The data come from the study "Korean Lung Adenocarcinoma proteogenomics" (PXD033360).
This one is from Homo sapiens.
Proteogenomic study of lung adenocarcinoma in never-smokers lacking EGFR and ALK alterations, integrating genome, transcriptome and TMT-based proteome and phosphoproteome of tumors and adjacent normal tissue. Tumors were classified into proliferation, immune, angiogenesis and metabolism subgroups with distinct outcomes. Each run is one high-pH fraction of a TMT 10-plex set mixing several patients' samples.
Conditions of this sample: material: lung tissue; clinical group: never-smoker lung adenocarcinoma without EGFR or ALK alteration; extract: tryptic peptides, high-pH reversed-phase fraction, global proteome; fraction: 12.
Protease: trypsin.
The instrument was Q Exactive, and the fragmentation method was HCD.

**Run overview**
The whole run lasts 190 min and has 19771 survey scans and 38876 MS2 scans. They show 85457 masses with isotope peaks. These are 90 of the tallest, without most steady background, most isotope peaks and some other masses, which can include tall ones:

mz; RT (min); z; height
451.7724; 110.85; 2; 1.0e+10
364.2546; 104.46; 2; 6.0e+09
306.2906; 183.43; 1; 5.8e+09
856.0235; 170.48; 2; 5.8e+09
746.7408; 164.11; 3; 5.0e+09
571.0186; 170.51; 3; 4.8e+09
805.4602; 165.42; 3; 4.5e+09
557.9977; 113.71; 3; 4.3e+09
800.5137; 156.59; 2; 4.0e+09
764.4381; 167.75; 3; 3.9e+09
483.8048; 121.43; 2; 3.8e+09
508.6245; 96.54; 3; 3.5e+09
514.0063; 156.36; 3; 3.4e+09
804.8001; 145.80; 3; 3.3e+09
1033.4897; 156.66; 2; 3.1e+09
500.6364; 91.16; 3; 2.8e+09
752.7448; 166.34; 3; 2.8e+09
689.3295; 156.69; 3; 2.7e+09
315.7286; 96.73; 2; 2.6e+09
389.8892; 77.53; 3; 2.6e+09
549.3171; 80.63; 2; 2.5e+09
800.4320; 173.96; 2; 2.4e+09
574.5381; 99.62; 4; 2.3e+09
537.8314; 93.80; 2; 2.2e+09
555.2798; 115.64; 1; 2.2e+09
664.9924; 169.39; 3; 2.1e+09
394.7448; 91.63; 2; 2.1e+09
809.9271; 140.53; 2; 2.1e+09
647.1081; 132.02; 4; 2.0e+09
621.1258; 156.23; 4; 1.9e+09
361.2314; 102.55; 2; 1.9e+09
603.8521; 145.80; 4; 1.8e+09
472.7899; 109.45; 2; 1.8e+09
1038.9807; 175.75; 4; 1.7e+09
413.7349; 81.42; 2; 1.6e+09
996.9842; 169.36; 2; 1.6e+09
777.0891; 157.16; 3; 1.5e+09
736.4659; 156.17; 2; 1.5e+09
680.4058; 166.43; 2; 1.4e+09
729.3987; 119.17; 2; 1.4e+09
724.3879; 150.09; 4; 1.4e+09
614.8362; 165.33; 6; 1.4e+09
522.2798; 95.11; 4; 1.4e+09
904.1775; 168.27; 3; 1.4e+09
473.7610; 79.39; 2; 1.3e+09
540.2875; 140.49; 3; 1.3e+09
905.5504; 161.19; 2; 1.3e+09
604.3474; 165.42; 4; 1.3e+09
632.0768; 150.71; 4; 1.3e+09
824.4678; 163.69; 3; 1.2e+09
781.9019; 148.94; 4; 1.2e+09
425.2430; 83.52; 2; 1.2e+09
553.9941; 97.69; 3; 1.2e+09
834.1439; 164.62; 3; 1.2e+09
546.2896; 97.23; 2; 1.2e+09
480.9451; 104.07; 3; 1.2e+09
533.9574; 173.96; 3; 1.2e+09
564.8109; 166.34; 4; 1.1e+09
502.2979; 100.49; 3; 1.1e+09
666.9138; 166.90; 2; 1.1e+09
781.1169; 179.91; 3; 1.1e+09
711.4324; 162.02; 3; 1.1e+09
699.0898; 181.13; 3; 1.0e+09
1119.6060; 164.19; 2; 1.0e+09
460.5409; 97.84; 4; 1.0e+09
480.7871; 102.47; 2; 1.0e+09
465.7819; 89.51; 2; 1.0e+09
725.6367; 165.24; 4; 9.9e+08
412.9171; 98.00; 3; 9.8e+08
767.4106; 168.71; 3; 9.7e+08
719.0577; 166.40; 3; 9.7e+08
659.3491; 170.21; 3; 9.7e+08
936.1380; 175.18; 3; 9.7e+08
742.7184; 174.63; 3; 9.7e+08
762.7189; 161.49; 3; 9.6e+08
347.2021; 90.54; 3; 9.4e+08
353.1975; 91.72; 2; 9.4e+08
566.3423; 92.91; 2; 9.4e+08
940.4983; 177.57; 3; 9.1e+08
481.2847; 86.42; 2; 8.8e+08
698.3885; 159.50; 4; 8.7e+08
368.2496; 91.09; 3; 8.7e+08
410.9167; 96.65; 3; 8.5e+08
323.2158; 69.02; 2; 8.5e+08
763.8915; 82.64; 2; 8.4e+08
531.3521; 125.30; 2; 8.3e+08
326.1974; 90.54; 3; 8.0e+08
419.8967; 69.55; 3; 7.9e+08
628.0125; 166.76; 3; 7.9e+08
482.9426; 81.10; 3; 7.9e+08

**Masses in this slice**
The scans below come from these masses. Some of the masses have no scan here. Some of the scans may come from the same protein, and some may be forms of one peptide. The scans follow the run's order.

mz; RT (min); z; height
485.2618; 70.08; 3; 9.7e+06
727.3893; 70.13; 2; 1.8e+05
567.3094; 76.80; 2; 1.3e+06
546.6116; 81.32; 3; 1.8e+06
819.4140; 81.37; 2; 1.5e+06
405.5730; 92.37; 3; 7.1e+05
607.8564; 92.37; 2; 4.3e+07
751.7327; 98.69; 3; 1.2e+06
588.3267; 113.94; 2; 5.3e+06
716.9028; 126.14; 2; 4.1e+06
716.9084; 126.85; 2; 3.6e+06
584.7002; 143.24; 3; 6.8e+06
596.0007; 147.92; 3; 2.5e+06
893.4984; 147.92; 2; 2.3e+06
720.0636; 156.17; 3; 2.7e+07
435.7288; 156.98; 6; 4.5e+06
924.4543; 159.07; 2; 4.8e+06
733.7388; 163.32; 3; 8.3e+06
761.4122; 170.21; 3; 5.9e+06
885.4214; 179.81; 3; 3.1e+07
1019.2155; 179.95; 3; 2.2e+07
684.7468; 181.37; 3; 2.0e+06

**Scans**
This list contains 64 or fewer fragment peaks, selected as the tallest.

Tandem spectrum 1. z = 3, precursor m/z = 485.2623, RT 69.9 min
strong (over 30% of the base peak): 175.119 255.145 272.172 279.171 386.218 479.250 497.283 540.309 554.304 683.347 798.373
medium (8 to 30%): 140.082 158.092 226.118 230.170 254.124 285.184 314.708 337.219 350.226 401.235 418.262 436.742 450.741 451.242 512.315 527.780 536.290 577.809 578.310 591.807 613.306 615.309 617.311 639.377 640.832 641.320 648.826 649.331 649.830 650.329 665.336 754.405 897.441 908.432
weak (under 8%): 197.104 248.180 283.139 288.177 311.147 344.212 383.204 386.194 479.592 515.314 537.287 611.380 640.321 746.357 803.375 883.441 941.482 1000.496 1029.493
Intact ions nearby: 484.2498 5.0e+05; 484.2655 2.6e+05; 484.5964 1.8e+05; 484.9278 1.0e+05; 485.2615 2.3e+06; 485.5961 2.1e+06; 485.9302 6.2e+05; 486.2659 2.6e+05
Annotation:
175.119 → y(1) +R
272.172 → y(2) +P
497.283 → y(4) +PQ
554.304 → y(5) +G
683.347 → y(6) +E
798.373 → y(7) +D
897.441 → y(8) +V
344.212 → b(2) +[+229.1629]-GG
401.235 → b(3) +G
279.171 → b(4)²⁺ +R
386.218 → b(6)²⁺ +VD
450.741 → b(7)²⁺ +E
479.250 → b(8)²⁺ +G
527.780 → b(9)²⁺ +P
591.807 → b(10)²⁺ +Q
158.092 → y(1)-NH3
255.145 → y(2)-NH3
383.204 → y(3)-NH3
665.336 → y(6)-H2O
540.309 → b(4)-NH3
639.377 → b(5)-NH3
754.405 → b(6)-NH3
883.441 → b(7)-NH3
226.118 → int. PQ
283.139 → int. GPQ
230.170 → cleaved tag
451.242 → b(7)²⁺ 13C
ID: [+229.1629]-GGGRVDEGPQPR (firm, 99%)
From: Opioid growth factor receptor (OGFR, Q9NZT2)

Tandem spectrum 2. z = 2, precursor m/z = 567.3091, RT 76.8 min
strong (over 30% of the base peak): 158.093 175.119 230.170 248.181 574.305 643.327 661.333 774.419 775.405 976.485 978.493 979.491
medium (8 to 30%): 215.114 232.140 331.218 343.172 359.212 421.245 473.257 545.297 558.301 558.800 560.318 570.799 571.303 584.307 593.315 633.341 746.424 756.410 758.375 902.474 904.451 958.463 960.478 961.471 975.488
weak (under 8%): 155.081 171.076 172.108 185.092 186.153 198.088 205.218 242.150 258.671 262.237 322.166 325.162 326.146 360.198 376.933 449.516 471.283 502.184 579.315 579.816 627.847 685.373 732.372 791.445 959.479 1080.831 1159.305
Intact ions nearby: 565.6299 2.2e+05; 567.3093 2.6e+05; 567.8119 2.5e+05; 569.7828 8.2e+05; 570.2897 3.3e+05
Annotation:
175.119 → y(1) +R
232.140 → y(2) +G
360.198 → y(3) +Q
560.318 → y(5) +SI
775.405 → y(7) +NT
359.212 → b(1) +[+229.1629]-E
473.257 → b(2) +N
574.305 → b(3) +T
661.333 → b(4) +S
774.419 → b(5) +I
902.474 → b(6) +Q
158.093 → y(1)-NH3
215.114 → y(2)-NH3
343.172 → y(3)-NH3
758.375 → y(7)-NH3
643.327 → b(4)-H2O
756.410 → b(5)-H2O
331.218 → a(1)
633.341 → a(4)
746.424 → a(5)
558.301 → parent-H2O²⁺
558.800 → parent-NH3²⁺
242.150 → int. IQ
230.170 → cleaved tag
ID: [+229.1629]-ENTSIQGR (firm, 99%)
From: S phase cyclin A-associated protein in the endoplasmic reticulum (SCAPER, Q9BY12)

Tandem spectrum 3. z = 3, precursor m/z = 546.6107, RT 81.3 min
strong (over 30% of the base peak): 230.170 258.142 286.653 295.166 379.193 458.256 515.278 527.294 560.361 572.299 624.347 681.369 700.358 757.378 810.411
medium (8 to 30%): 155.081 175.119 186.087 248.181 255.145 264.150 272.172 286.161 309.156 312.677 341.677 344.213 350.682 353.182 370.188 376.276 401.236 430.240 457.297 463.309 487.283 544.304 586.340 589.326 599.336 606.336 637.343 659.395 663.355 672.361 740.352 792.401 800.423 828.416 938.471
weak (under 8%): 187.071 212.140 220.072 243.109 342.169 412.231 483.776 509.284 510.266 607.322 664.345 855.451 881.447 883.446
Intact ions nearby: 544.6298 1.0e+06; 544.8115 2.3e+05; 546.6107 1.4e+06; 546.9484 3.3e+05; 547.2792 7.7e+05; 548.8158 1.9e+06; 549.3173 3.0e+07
Annotation:
175.119 → y(1) +R
272.172 → y(2) +P
430.240 → y(4) +GT
527.294 → y(5) +P
264.150 → y(5)²⁺
624.347 → y(6) +P
312.677 → y(6)²⁺
681.369 → y(7) +G
810.411 → y(8) +E
881.447 → y(9) +A
938.471 → y(10) +G
344.213 → b(2) +[+229.1629]-GG
401.236 → b(3) +G
458.256 → b(4) +G
515.278 → b(5) +G
572.299 → b(6) +G
700.358 → b(7) +Q
757.378 → b(8) +G
828.416 → b(9) +A
255.145 → y(2)-NH3
412.231 → y(4)-H2O
509.284 → y(5)-H2O
510.266 → y(5)-NH3
606.336 → y(6)-H2O
607.322 → y(6)-NH3
663.355 → y(7)-H2O
664.345 → y(7)-NH3
792.401 → y(8)-H2O
740.352 → b(8)-NH3
487.283 → a(5)
544.304 → a(6)
672.361 → a(7)
800.423 → a(9)
155.081 → int. GP
186.087 → int. GQ
187.071 → int. EG
243.109 → int. GGQ
309.156 → int. GPPG
353.182 → int. PPGT
230.170 → cleaved tag
ID: [+229.1629]-GGGGGGQGAEGPPGTPR (firm, 99%)
From: Rho guanine nucleotide exchange factor 40 (ARHGEF40, Q8TER5)

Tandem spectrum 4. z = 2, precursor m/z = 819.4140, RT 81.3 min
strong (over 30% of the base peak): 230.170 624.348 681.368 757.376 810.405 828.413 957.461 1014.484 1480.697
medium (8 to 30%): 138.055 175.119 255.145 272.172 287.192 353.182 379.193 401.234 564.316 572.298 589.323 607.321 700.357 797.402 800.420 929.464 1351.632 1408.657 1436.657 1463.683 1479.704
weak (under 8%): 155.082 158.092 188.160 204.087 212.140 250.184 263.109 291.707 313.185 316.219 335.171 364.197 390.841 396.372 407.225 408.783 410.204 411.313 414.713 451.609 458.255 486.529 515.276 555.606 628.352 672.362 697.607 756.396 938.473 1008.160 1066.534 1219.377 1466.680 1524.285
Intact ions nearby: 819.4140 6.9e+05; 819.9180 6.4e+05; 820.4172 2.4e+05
The same neutral mass as scan 3, at another charge and at about the same time. The peaks in common include that scan's b(8), b(9), y(1), y(2), y(6), y(7), y(8) and y(10).
Annotation:
175.119 → y(1) +R
272.172 → y(2) +P
624.348 → y(6)
681.368 → y(7) +G
810.405 → y(8) +E
938.473 → y(10) +GA
1066.534 → y(11) +Q
1351.632 → y(16)
287.192 → b(1) +[+229.1629]-G
401.234 → b(3) +GG
458.255 → b(4) +G
515.276 → b(5) +G
572.298 → b(6) +G
700.357 → b(7) +Q
757.376 → b(8) +G
828.413 → b(9) +A
957.461 → b(10) +E
1014.484 → b(11) +G
158.092 → y(1)-NH3
255.145 → y(2)-NH3
607.321 → y(6)-NH3
316.219 → a(2)
672.362 → a(7)
800.420 → a(9)
929.464 → a(10)
155.082 → int. GP
353.182 → int. PPGT
230.170 → cleaved tag
ID: [+229.1629]-GGGGGGQGAEGPPGTPR (firm, 99%)
From: Rho guanine nucleotide exchange factor 40 (ARHGEF40, Q8TER5)

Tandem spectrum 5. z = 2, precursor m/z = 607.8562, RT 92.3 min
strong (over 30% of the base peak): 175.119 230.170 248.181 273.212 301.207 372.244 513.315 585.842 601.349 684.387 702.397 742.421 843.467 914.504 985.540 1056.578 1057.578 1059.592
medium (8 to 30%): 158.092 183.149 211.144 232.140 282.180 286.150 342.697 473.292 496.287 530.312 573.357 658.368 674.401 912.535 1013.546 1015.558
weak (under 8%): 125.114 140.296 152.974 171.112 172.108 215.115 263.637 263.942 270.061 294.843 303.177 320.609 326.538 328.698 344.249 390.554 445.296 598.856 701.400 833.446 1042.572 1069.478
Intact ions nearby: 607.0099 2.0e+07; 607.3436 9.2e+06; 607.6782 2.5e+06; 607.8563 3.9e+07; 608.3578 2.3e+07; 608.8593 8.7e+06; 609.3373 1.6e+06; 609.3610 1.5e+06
Annotation:
175.119 → y(1) +R
232.140 → y(2) +G
303.177 → y(3) +A
513.315 → y(5) +PI
742.421 → y(8) +GAT
843.467 → y(9) +T
914.504 → y(10) +A
301.207 → b(1) +[+229.1629]-A
372.244 → b(2) +A
473.292 → b(3) +T
530.312 → b(4) +G
601.349 → b(5) +A
702.397 → b(6) +T
912.535 → b(8) +PI
158.092 → y(1)-NH3
215.115 → y(2)-NH3
286.150 → y(3)-NH3
496.287 → y(5)-NH3
684.387 → b(6)-H2O
273.212 → a(1)
344.249 → a(2)
445.296 → a(3)
573.357 → a(5)
674.401 → a(6)
598.856 → parent-H2O²⁺
183.149 → int. PI-CO
211.144 → int. PI
282.180 → int. PIA
230.170 → cleaved tag
ID: [+229.1629]-AATGATPIAGR (firm, 99%)
From: Small ribosomal subunit protein uS2B (RPSA2, A0A8I5KQE6) (or a close relative)

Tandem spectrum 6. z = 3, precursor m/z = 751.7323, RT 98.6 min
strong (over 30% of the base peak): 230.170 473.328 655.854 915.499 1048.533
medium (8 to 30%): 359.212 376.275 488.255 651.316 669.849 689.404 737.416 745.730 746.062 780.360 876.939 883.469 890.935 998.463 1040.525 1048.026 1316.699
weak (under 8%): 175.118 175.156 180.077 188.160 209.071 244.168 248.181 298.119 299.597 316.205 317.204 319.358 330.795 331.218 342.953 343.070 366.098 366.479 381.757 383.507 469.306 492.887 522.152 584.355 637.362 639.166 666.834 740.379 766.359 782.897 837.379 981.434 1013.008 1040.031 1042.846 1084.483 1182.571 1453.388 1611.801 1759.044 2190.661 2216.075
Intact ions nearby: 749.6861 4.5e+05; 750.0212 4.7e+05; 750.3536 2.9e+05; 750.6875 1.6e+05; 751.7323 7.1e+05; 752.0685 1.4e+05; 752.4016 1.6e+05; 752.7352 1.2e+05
Annotation:
376.275 → y(1) +K[+229.1629]
473.328 → y(2) +P
689.404 → y(4) +SE
915.499 → y(6) +PE
737.416 → y(10)²⁺
883.469 → y(12)²⁺ +YE
359.212 → b(1) +[+229.1629]-E
488.255 → b(2) +E
651.316 → b(3) +Y
780.360 → b(4) +E
837.379 → b(5) +G
981.434 → b(7) +SG
669.849 → b(8)²⁺ +K[+229.1629]
782.897 → b(10)²⁺ +PE
890.935 → b(12)²⁺ +SE
584.355 → y(3)-H2O
331.218 → a(1)
745.730 → parent-H2O³⁺
746.062 → parent-NH3³⁺
230.170 → cleaved tag
ID: [+229.1629]-EEYEGSGK[+229.1629]PESEPK[+229.1629] (firm, 99%)
From: Rho guanine nucleotide exchange factor 40 (ARHGEF40, Q8TER5)

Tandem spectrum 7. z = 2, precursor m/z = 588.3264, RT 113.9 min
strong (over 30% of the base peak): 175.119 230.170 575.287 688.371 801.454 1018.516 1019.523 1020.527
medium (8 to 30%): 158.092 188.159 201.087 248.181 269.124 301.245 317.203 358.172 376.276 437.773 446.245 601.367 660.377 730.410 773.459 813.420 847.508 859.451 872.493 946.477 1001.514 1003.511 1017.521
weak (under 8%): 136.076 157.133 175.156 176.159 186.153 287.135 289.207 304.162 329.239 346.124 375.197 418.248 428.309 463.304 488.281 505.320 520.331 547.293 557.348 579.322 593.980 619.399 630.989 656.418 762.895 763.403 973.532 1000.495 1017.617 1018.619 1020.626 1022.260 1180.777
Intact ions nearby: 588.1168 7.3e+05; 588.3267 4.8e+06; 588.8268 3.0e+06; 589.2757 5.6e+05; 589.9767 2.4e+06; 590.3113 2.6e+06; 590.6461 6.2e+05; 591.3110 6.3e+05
Annotation:
175.119 → y(1) +R
304.162 → y(2) +E
375.197 → y(3) +A
488.281 → y(4) +L
601.367 → y(5) +L
730.410 → y(6) +E
859.451 → y(7) +E
317.203 → b(1) +[+229.1629]-S
446.245 → b(2) +E
575.287 → b(3) +E
688.371 → b(4) +L
801.454 → b(5) +L
872.493 → b(6) +A
158.092 → y(1)-NH3
287.135 → y(2)-NH3
358.172 → y(3)-NH3
289.207 → a(1)
418.248 → a(2)
547.293 → a(3)
660.377 → a(4)
773.459 → a(5)
579.322 → parent-H2O²⁺
201.087 → int. AE
230.170 → cleaved tag
ID: [+229.1629]-SEELLAER (good, 90%); alternatively [+229.1629]-SEELIAER (speculative, 5%)
From: Phostensin (PPP1R18, Q6NYC8) (or a close relative)

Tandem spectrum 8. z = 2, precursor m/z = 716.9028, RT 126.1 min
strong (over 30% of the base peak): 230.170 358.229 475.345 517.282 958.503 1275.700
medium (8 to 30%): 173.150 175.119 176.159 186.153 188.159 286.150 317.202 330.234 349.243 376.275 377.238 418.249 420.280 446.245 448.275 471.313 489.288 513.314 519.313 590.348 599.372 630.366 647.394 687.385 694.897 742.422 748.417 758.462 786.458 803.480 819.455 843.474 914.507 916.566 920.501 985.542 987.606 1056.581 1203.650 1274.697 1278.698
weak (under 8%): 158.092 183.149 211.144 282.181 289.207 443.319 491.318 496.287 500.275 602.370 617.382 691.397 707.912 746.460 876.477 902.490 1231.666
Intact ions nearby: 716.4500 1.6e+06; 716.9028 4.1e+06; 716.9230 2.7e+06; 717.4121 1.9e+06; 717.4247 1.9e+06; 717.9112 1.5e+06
Relative to scan 5, the neutral mass is about 218.09 Da heavier. Recurring here: that scan's y(1), y(5), y(8), y(9) and y(10). Moved by the same mass: that scan's b(1) to 519.313 (b(3) here), b(2) to 590.348 (b(4) here), b(3) to 691.397 (b(5) here), b(4) to 748.417 (b(6) here), b(5) to 819.455 (b(7) here).
Annotation:
175.119 → y(1) +R
513.314 → y(5)
742.422 → y(8) +GAT
843.474 → y(9) +T
914.507 → y(10) +A
985.542 → y(11) +A
1056.581 → y(12) +A
377.238 → b(1) +[+229.1629]-F
448.275 → b(2) +A
519.313 → b(3) +A
590.348 → b(4) +A
691.397 → b(5) +T
748.417 → b(6) +G
819.455 → b(7) +A
920.501 → b(8) +T
158.092 → y(1)-NH3
286.150 → y(3)-NH3
496.287 → y(5)-NH3
902.490 → b(8)-H2O
349.243 → a(1)
420.280 → a(2)
491.318 → a(3)
282.181 → int. PIA
230.170 → cleaved tag
ID: [+229.1629]-FAAATGATPIAGR (good, 90%)
From: Small ribosomal subunit protein uS2B (RPSA2, A0A8I5KQE6) (or a close relative)

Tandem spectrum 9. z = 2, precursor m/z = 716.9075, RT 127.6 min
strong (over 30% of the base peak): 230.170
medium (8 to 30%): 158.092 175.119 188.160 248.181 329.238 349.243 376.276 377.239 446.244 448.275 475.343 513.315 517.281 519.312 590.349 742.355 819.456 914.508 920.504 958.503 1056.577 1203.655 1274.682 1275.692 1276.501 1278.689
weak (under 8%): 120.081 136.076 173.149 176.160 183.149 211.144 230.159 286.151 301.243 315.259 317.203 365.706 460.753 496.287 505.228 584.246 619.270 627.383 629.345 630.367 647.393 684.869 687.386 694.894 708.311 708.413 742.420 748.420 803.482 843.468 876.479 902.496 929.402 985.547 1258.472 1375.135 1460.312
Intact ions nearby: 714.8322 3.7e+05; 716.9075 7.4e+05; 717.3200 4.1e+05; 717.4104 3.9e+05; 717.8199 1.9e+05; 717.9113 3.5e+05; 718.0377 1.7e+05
Same precursor as scan 8. The peaks in common include that scan's b(8), y(1), y(5), y(8), y(9), y(10), y(11) and y(12).
Annotation:
175.119 → y(1) +R
513.315 → y(5)
742.420 → y(8) +GAT
843.468 → y(9) +T
914.508 → y(10) +A
985.547 → y(11) +A
1056.577 → y(12) +A
377.239 → b(1) +[+229.1629]-F
448.275 → b(2) +A
519.312 → b(3) +A
590.349 → b(4) +A
748.420 → b(6) +TG
819.456 → b(7) +A
920.504 → b(8) +T
158.092 → y(1)-NH3
286.151 → y(3)-NH3
496.287 → y(5)-NH3
902.496 → b(8)-H2O
349.243 → a(1)
120.081 → imm(F)
230.170 → cleaved tag
ID: [+229.1629]-FAAATGATPIAGR (firm, 99%)
From: Small ribosomal subunit protein uS2B (RPSA2, A0A8I5KQE6) (or a close relative)

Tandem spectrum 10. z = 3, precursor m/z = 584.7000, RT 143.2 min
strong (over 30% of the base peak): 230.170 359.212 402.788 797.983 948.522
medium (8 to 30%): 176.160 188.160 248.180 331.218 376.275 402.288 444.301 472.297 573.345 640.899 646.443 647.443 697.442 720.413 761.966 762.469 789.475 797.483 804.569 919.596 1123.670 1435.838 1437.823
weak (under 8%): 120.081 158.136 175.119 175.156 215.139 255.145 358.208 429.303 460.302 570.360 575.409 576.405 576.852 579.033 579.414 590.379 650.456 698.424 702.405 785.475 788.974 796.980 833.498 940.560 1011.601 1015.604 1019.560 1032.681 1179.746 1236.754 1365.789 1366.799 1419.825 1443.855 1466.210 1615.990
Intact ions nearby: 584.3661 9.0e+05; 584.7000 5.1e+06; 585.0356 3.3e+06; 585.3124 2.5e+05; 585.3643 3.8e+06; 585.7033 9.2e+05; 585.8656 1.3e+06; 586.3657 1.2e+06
Annotation:
376.275 → y(1) +K[+229.1629]
804.569 → y(3) +AK[+229.1629]
402.788 → y(3)²⁺
919.596 → y(4) +D
460.302 → y(4)²⁺
1032.681 → y(5) +L
1179.746 → y(6) +F
590.379 → y(6)²⁺
640.899 → y(7)²⁺ +T
697.442 → y(8)²⁺ +I
359.212 → b(1) +[+229.1629]-E
472.297 → b(2) +I
573.345 → b(3) +T
720.413 → b(4) +F
833.498 → b(5) +L
948.522 → b(6) +D
1019.560 → b(7) +A
702.405 → b(4)-H2O
331.218 → a(1)
444.301 → a(2)
215.139 → int. IT
429.303 → int. AK[+229.1629]
120.081 → imm(F)
230.170 → cleaved tag
ID: [+229.1629]-EITFLDAK[+229.1629]K[+229.1629] (firm, 99%)
From: Inverted formin-2 (INF2, Q27J81)

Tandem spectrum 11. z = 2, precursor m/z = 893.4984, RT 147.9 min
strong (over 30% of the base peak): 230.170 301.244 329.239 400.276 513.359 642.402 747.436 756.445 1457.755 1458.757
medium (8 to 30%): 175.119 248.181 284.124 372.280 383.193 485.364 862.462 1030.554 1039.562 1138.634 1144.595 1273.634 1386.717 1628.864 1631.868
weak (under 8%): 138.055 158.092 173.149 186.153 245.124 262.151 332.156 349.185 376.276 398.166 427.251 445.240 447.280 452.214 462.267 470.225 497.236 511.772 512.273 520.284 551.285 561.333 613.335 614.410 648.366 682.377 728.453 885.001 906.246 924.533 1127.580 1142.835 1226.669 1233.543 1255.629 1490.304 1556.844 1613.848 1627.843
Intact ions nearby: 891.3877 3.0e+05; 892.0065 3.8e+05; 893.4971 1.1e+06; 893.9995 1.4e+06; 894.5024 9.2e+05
Annotation:
175.119 → y(1) +R
262.151 → y(2) +S
349.185 → y(3) +S
462.267 → y(4) +I
561.333 → y(5) +V
648.366 → y(6) +S
747.436 → y(7) +V
862.462 → y(8) +D
1030.554 → y(10) +PA
1144.595 → y(11) +N
1273.634 → y(12) +E
1386.717 → y(13) +I
1457.755 → y(14) +A
329.239 → b(1) +[+229.1629]-V
400.276 → b(2) +A
513.359 → b(3) +I
642.402 → b(4) +E
756.445 → b(5) +N
924.533 → b(7) +PA
1039.562 → b(8) +D
1138.634 → b(9) +V
158.092 → y(1)-NH3
245.124 → y(2)-NH3
332.156 → y(3)-NH3
445.240 → y(4)-NH3
1255.629 → y(12)-H2O
301.244 → a(1)
372.280 → a(2)
485.364 → a(3)
614.410 → a(4)
728.453 → a(5)
284.124 → int. PAD
383.193 → int. PADV
398.166 → int. NPAD
470.225 → int. PADVS
230.170 → cleaved tag
1458.757 → y(14) 13C
ID: [+229.1629]-VAIENPADVSVISSR (firm, 99%)
From: Small ribosomal subunit protein uS2B (RPSA2, A0A8I5KQE6) (or a close relative)

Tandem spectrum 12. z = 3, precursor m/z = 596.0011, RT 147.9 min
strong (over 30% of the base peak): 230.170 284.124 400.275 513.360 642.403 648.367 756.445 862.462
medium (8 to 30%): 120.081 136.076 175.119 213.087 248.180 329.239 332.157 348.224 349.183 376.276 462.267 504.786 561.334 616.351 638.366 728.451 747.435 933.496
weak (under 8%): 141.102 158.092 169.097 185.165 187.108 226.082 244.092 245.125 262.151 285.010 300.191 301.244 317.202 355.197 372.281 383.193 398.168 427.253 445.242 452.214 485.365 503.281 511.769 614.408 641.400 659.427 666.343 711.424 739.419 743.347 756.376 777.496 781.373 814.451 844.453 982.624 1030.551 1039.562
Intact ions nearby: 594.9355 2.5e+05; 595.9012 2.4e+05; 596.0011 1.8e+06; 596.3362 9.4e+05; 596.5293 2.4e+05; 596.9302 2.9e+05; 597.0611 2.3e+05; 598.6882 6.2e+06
Same neutral mass as scan 11, in a different charge state and at about the same time. Recurring here: scan 11's y(2), y(3), y(4), y(5), y(6), y(7), y(8) and y(10).
Annotation:
175.119 → y(1) +R
262.151 → y(2) +S
349.183 → y(3) +S
462.267 → y(4) +I
561.334 → y(5) +V
648.367 → y(6) +S
747.435 → y(7) +V
862.462 → y(8) +D
933.496 → y(9) +A
1030.551 → y(10) +P
329.239 → b(1) +[+229.1629]-V
400.275 → b(2) +A
513.360 → b(3) +I
642.403 → b(4) +E
756.445 → b(5) +N
1039.562 → b(8) +PAD
158.092 → y(1)-NH3
245.125 → y(2)-NH3
332.157 → y(3)-NH3
445.242 → y(4)-NH3
844.453 → y(8)-H2O
739.419 → b(5)-NH3
301.244 → a(1)
372.281 → a(2)
485.365 → a(3)
614.408 → a(4)
728.451 → a(5)
141.102 → int. PA-CO
169.097 → int. PA
187.108 → int. VS
226.082 → int. EN-H2O
244.092 → int. EN
284.124 → int. PAD
300.191 → int. SVI
383.193 → int. PADV
398.168 → int. NPAD
230.170 → cleaved tag
ID: [+229.1629]-VAIENPADVSVISSR (firm, 99%)
From: Small ribosomal subunit protein uS2B (RPSA2, A0A8I5KQE6) (or a close relative)

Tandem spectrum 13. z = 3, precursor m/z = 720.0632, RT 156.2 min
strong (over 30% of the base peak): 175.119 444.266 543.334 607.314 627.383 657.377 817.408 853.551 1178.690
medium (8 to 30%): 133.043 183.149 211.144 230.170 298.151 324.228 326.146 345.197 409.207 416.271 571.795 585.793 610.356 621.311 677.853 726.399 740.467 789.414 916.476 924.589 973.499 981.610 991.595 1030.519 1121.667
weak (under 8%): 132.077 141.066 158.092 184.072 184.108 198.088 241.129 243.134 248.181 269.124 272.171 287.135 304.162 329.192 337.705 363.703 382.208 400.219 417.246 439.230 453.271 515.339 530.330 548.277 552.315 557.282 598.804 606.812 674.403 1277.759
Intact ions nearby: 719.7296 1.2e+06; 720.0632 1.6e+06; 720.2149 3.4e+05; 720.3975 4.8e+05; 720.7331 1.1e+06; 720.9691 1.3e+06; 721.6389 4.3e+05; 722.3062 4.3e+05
Annotation:
175.119 → y(1) +R
304.162 → y(2) +E
417.246 → y(3) +L
530.330 → y(4) +L
627.383 → y(5) +P
740.467 → y(6) +L
853.551 → y(7) +L
924.589 → y(8) +A
981.610 → y(9) +G
345.197 → b(1) +[+229.1629]-D
444.266 → b(2) +V
543.334 → b(3) +V
657.377 → b(4) +N
817.408 → b(5) +C[+57.0215]
916.476 → b(6) +V
973.499 → b(7) +G
1030.519 → b(8) +G
158.092 → y(1)-NH3
287.135 → y(2)-NH3
400.219 → y(3)-NH3
610.356 → y(5)-NH3
1121.667 → y(11)-CH4SO
1178.690 → y(12)-CH4SO
1277.759 → y(13)-CH4SO
416.271 → a(2)
515.339 → a(3)
789.414 → a(5)
183.149 → int. LP-CO
211.144 → int. LP
243.134 → int. LE
324.228 → int. LLP
453.271 → int. PLLE
133.043 → imm(C(cam))
230.170 → cleaved tag
ID: [+229.1629]-DVVNC[+57.0215]VGGM[+15.9949]GALLPLLER (good, 90%)
From: Neurobeachin-like protein 2 (NBEAL2, Q6ZNJ1)

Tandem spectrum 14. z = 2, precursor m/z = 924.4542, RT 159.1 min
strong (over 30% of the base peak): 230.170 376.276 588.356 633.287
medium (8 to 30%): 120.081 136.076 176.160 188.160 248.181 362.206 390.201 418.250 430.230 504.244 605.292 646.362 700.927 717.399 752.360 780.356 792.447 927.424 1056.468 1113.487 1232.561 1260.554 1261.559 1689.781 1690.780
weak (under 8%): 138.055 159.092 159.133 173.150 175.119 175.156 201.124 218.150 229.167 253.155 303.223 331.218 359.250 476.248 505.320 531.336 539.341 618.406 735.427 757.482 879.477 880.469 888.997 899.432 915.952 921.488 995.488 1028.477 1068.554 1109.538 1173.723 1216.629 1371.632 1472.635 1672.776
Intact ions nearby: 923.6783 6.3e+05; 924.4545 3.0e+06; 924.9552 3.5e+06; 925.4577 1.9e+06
Annotation:
376.276 → y(1) +K[+229.1629]
588.356 → y(3) +PD
735.427 → y(4) +F
792.447 → y(5) +G
921.488 → y(6) +E
1068.554 → y(7) +F
390.201 → b(1) +[+229.1629]-C[+57.0215]
504.244 → b(2) +N
633.287 → b(3) +E
780.356 → b(4) +F
927.424 → b(5) +F
1056.468 → b(6) +E
1113.487 → b(7) +G
1260.554 → b(8) +F
1472.635 → b(10) +PD
359.250 → y(1)-NH3
362.206 → a(1)
476.248 → a(2)
605.292 → a(3)
752.360 → a(4)
899.432 → a(5)
1028.477 → a(6)
1232.561 → a(8)
120.081 → imm(F)
230.170 → cleaved tag
1261.559 → b(8) 13C
ID: [+229.1629]-C[+57.0215]NEFFEGFPDK[+229.1629] (firm, 99%)
From: Protein S100-A4 (S100A4, P26447)

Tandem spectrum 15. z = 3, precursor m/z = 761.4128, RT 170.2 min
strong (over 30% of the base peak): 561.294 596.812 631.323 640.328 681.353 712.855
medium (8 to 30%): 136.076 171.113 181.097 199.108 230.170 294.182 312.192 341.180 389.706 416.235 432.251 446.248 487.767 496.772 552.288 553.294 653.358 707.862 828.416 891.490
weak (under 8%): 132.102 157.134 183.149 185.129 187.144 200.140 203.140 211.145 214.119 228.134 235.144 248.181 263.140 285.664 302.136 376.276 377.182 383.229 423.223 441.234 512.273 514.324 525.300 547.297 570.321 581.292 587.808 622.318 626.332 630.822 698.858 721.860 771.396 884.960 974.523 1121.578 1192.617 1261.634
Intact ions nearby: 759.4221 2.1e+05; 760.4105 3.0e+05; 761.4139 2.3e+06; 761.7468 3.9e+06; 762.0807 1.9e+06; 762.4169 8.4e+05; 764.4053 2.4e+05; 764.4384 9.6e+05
Annotation:
132.102 → y(1) +L
203.140 → y(2) +A
514.324 → y(5) +PTI
416.235 → b(2) +[+229.1629]-AD
553.294 → b(3) +H
681.353 → b(4) +Q
341.180 → b(4)²⁺
389.706 → b(5)²⁺ +P
891.490 → b(6) +L
446.248 → b(6)²⁺
496.772 → b(7)²⁺ +T
1121.578 → b(8) +E
561.294 → b(8)²⁺
1192.617 → b(9) +A
596.812 → b(9)²⁺
640.328 → b(10)²⁺ +S
721.860 → b(11)²⁺ +Y
771.396 → b(12)²⁺ +V
828.416 → b(13)²⁺ +N
884.960 → b(14)²⁺ +L
185.129 → y(2)-H2O
974.523 → b(7)-H2O
487.767 → b(7)-H2O²⁺
552.288 → b(8)-H2O²⁺
587.808 → b(9)-H2O²⁺
1261.634 → b(10)-H2O
631.323 → b(10)-H2O²⁺
712.855 → b(11)-H2O²⁺
525.300 → a(3)
653.358 → a(4)
171.113 → int. PT-CO
181.097 → int. PT-H2O
183.149 → int. PL-CO
199.108 → int. PT
200.140 → int. NL-CO
211.145 → int. PL
214.119 → int. VN
228.134 → int. NL
235.144 → int. YV-CO
263.140 → int. YV
294.182 → int. PLT-H2O
302.136 → int. TEA
312.192 → int. PLT
377.182 → int. YVN
383.229 → int. PTIA
441.234 → int. PLTE
512.273 → int. PLTEA
136.076 → imm(Y)
230.170 → cleaved tag
ID: [+229.1629]-ADHQPLTEASYVNLPTIAL (firm, 99%)
From: Small ribosomal subunit protein uS2B (RPSA2, A0A8I5KQE6) (or a close relative)

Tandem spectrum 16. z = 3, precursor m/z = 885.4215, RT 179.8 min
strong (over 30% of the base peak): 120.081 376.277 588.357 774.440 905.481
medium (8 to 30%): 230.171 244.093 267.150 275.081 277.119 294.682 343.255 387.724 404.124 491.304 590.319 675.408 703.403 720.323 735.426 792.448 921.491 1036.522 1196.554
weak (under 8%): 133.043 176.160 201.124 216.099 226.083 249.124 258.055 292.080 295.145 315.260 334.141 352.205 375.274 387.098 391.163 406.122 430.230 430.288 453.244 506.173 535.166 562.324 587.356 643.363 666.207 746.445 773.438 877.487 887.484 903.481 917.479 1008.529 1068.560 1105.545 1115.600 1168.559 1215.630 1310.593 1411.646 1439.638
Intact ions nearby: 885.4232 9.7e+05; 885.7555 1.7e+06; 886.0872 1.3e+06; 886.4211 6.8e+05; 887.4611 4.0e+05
Against scan 14, this peptide measures about 806.35 Da heavier. The peaks in common include that scan's y(1), y(3), y(4), y(5), y(6) and y(7). Moved by the same mass: that scan's b(1) to 1196.554 (b(8) here), b(2) to 1310.593 (b(9) here), b(3) to 1439.638 (b(10) here).
Annotation:
376.277 → y(1) +K[+229.1629]
491.304 → y(2) +D
588.357 → y(3) +P
294.682 → y(3)²⁺
735.426 → y(4) +F
792.448 → y(5) +G
921.491 → y(6) +E
1068.560 → y(7) +F
1215.630 → y(8) +F
343.255 → b(1) +[+229.1629]-L
430.288 → b(2) +S
590.319 → b(3) +C[+57.0215]
703.403 → b(4) +I
774.440 → b(5) +A
905.481 → b(6) +M
1036.522 → b(7) +M
1196.554 → b(8) +C[+57.0215]
1310.593 → b(9) +N
1439.638 → b(10) +E
387.724 → y(5)-H2O²⁺
903.481 → y(6)-H2O
315.260 → a(1)
562.324 → a(3)
675.408 → a(4)
746.445 → a(5)
877.487 → a(6)
1008.529 → a(7)
1168.559 → a(8)
1411.646 → a(10)
216.099 → int. NE-CO
226.083 → int. NE-H2O
244.093 → int. NE
249.124 → int. EF-CO
267.150 → int. FF-CO
275.081 → int. C[+57.0215]N
277.119 → int. EF
292.080 → int. MC[+57.0215]
295.145 → int. FF
334.141 → int. FEG
391.163 → int. NEF
404.124 → int. C[+57.0215]NE
406.122 → int. MC[+57.0215]N
535.166 → int. MC[+57.0215]NE
120.081 → imm(F)
133.043 → imm(C(cam))
230.171 → cleaved tag
ID: [+229.1629]-LSC[+57.0215]IAMMC[+57.0215]NEFFEGFPDK[+229.1629] (firm, 99%)
From: Protein S100-A4 (S100A4, P26447)

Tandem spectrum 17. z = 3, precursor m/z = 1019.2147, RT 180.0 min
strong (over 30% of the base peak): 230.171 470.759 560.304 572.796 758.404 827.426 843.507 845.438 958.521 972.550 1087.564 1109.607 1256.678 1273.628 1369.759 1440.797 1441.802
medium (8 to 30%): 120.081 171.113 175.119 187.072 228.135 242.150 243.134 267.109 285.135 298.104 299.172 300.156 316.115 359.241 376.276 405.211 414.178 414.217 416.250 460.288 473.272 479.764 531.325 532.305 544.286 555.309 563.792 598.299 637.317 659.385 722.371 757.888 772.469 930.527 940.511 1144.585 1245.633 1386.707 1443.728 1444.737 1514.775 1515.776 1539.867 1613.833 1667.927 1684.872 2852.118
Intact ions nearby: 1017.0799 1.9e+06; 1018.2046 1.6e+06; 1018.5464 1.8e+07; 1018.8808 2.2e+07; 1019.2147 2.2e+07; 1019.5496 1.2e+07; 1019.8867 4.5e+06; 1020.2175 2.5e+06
Annotation:
175.119 → y(1) +R
359.241 → y(3) +AL
460.288 → y(4) +T
531.325 → y(5) +A
659.385 → y(6) +Q
772.469 → y(7) +L
843.507 → y(8) +A
972.550 → y(9) +E
1109.607 → y(10) +H
555.309 → y(10)²⁺
1256.678 → y(11) +F
1369.759 → y(12) +I
1440.797 → y(13) +A
1539.867 → y(14) +V
1667.927 → y(16) +GA
416.250 → b(1) +[+229.1629]-W
473.272 → b(2) +G
560.304 → b(3) +S
758.404 → b(5) +PT
845.438 → b(6) +S
958.521 → b(7) +L
1087.564 → b(8) +E
1144.585 → b(9) +G
1273.628 → b(10) +E
1386.707 → b(11) +L
1443.728 → b(12) +G
1514.775 → b(13) +A
1613.833 → b(14) +V
1684.872 → b(15) +A
827.426 → b(6)-H2O
940.511 → b(7)-H2O
532.305 → a(3)
930.527 → a(7)
1245.633 → a(10)
171.113 → int. LG
187.072 → int. EG
228.135 → int. GAV
242.150 → int. LQ
243.134 → int. LE
267.109 → int. HE
285.135 → int. FH
298.104 → int. EGE-H2O
299.172 → int. GAVA
300.156 → int. LEG
316.115 → int. EGE
414.178 → int. FHE
120.081 → imm(F)
230.171 → cleaved tag
1441.802 → y(13) 13C
1444.737 → b(12) 13C
1515.776 → b(13) 13C
ID: [+229.1629]-WGSPTSLEGELGAVAIFHEALQATALR as its M+2 isotope (firm, 99%)
From: Neurobeachin-like protein 2 (NBEAL2, Q6ZNJ1)

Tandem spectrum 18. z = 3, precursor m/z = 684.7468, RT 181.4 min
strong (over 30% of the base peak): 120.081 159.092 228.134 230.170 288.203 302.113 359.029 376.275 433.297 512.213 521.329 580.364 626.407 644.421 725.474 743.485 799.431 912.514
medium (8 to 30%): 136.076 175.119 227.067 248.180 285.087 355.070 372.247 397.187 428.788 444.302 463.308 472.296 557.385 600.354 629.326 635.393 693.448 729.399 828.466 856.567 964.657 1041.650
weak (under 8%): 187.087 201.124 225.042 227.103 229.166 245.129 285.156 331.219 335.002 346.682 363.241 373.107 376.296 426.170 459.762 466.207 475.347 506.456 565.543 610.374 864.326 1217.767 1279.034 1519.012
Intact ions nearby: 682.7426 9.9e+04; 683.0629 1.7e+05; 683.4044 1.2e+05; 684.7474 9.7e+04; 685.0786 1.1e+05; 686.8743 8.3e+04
Annotation:
175.119 → y(1) +R
288.203 → y(2) +L
629.326 → y(5) +PED
799.431 → y(7) +LG
912.514 → y(8) +I
331.219 → b(1) +[+229.1629]-T
444.302 → b(2) +L
557.385 → b(3) +L
644.421 → b(4) +S
743.485 → b(5) +V
856.567 → b(6) +I
1041.650 → b(8) +NA
626.407 → b(4)-H2O
725.474 → b(5)-H2O
285.156 → int. NAV
230.170 → cleaved tag
ID: [+229.1629]-TLLSVINAVILGPEDLR (firm, 99%)
From: Inverted formin-2 (INF2, Q27J81)

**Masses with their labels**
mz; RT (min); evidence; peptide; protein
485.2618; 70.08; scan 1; [+229.1629]-GGGRVDEGPQPR; OGFR
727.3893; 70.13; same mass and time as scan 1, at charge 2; [+229.1629]-GGGRVDEGPQPR; OGFR
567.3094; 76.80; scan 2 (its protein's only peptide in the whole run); [+229.1629]-ENTSIQGR; SCAPER (rests on one peptide)
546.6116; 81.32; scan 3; [+229.1629]-GGGGGGQGAEGPPGTPR; ARHGEF40
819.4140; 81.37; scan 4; [+229.1629]-GGGGGGQGAEGPPGTPR; ARHGEF40
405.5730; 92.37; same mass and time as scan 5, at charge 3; [+229.1629]-AATGATPIAGR; RPSA2 (or a close relative)
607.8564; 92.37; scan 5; [+229.1629]-AATGATPIAGR; RPSA2 (or a close relative)
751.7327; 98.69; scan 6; [+229.1629]-EEYEGSGK[+229.1629]PESEPK[+229.1629]; ARHGEF40
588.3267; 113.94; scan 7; [+229.1629]-SEELLAER; PPP1R18 (or a close relative)
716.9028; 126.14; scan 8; [+229.1629]-FAAATGATPIAGR; RPSA2 (or a close relative)
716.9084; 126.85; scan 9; [+229.1629]-FAAATGATPIAGR; RPSA2 (or a close relative)
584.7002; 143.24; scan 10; [+229.1629]-EITFLDAK[+229.1629]K[+229.1629]; INF2
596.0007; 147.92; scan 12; [+229.1629]-VAIENPADVSVISSR; RPSA2 (or a close relative)
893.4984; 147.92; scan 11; [+229.1629]-VAIENPADVSVISSR; RPSA2 (or a close relative)
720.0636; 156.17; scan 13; [+229.1629]-DVVNC[+57.0215]VGGM[+15.9949]GALLPLLER; NBEAL2
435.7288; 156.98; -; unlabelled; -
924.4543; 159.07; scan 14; [+229.1629]-C[+57.0215]NEFFEGFPDK[+229.1629]; S100A4
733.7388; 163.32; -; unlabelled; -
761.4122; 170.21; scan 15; [+229.1629]-ADHQPLTEASYVNLPTIAL; RPSA2 (or a close relative)
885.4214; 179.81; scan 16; [+229.1629]-LSC[+57.0215]IAMMC[+57.0215]NEFFEGFPDK[+229.1629]; S100A4
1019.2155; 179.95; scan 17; [+229.1629]-WGSPTSLEGELGAVAIFHEALQATALR as its M+2 isotope; NBEAL2
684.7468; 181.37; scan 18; [+229.1629]-TLLSVINAVILGPEDLR; INF2

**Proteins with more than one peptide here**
- Scans 3, 4 and 6: 2 peptides of Rho guanine nucleotide exchange factor 40 (ARHGEF40, Q8TER5). These scans cover residues 357-373 and 433-446 of its 1519 residues.
- Scans 5, 8, 9, 11, 12 and 15: 4 peptides of Small ribosomal subunit protein uS2B (RPSA2, A0A8I5KQE6). These scans cover residues 66-80, 90-102 and 129-147 of its 295 residues. Each could also come from a close relative.
- Scans 10 and 18: 2 peptides of Inverted formin-2 (INF2, Q27J81). These scans cover residues 196-212 and 629-637 of its 1249 residues.
- Scans 13 and 17: 2 peptides of Neurobeachin-like protein 2 (NBEAL2, Q6ZNJ1). These scans cover residues 793-819 and 884-901 of its 2754 residues.
- Scans 14 and 16: 2 peptides of Protein S100-A4 (S100A4, P26447). These scans cover residues 79-96 of its 101 residues.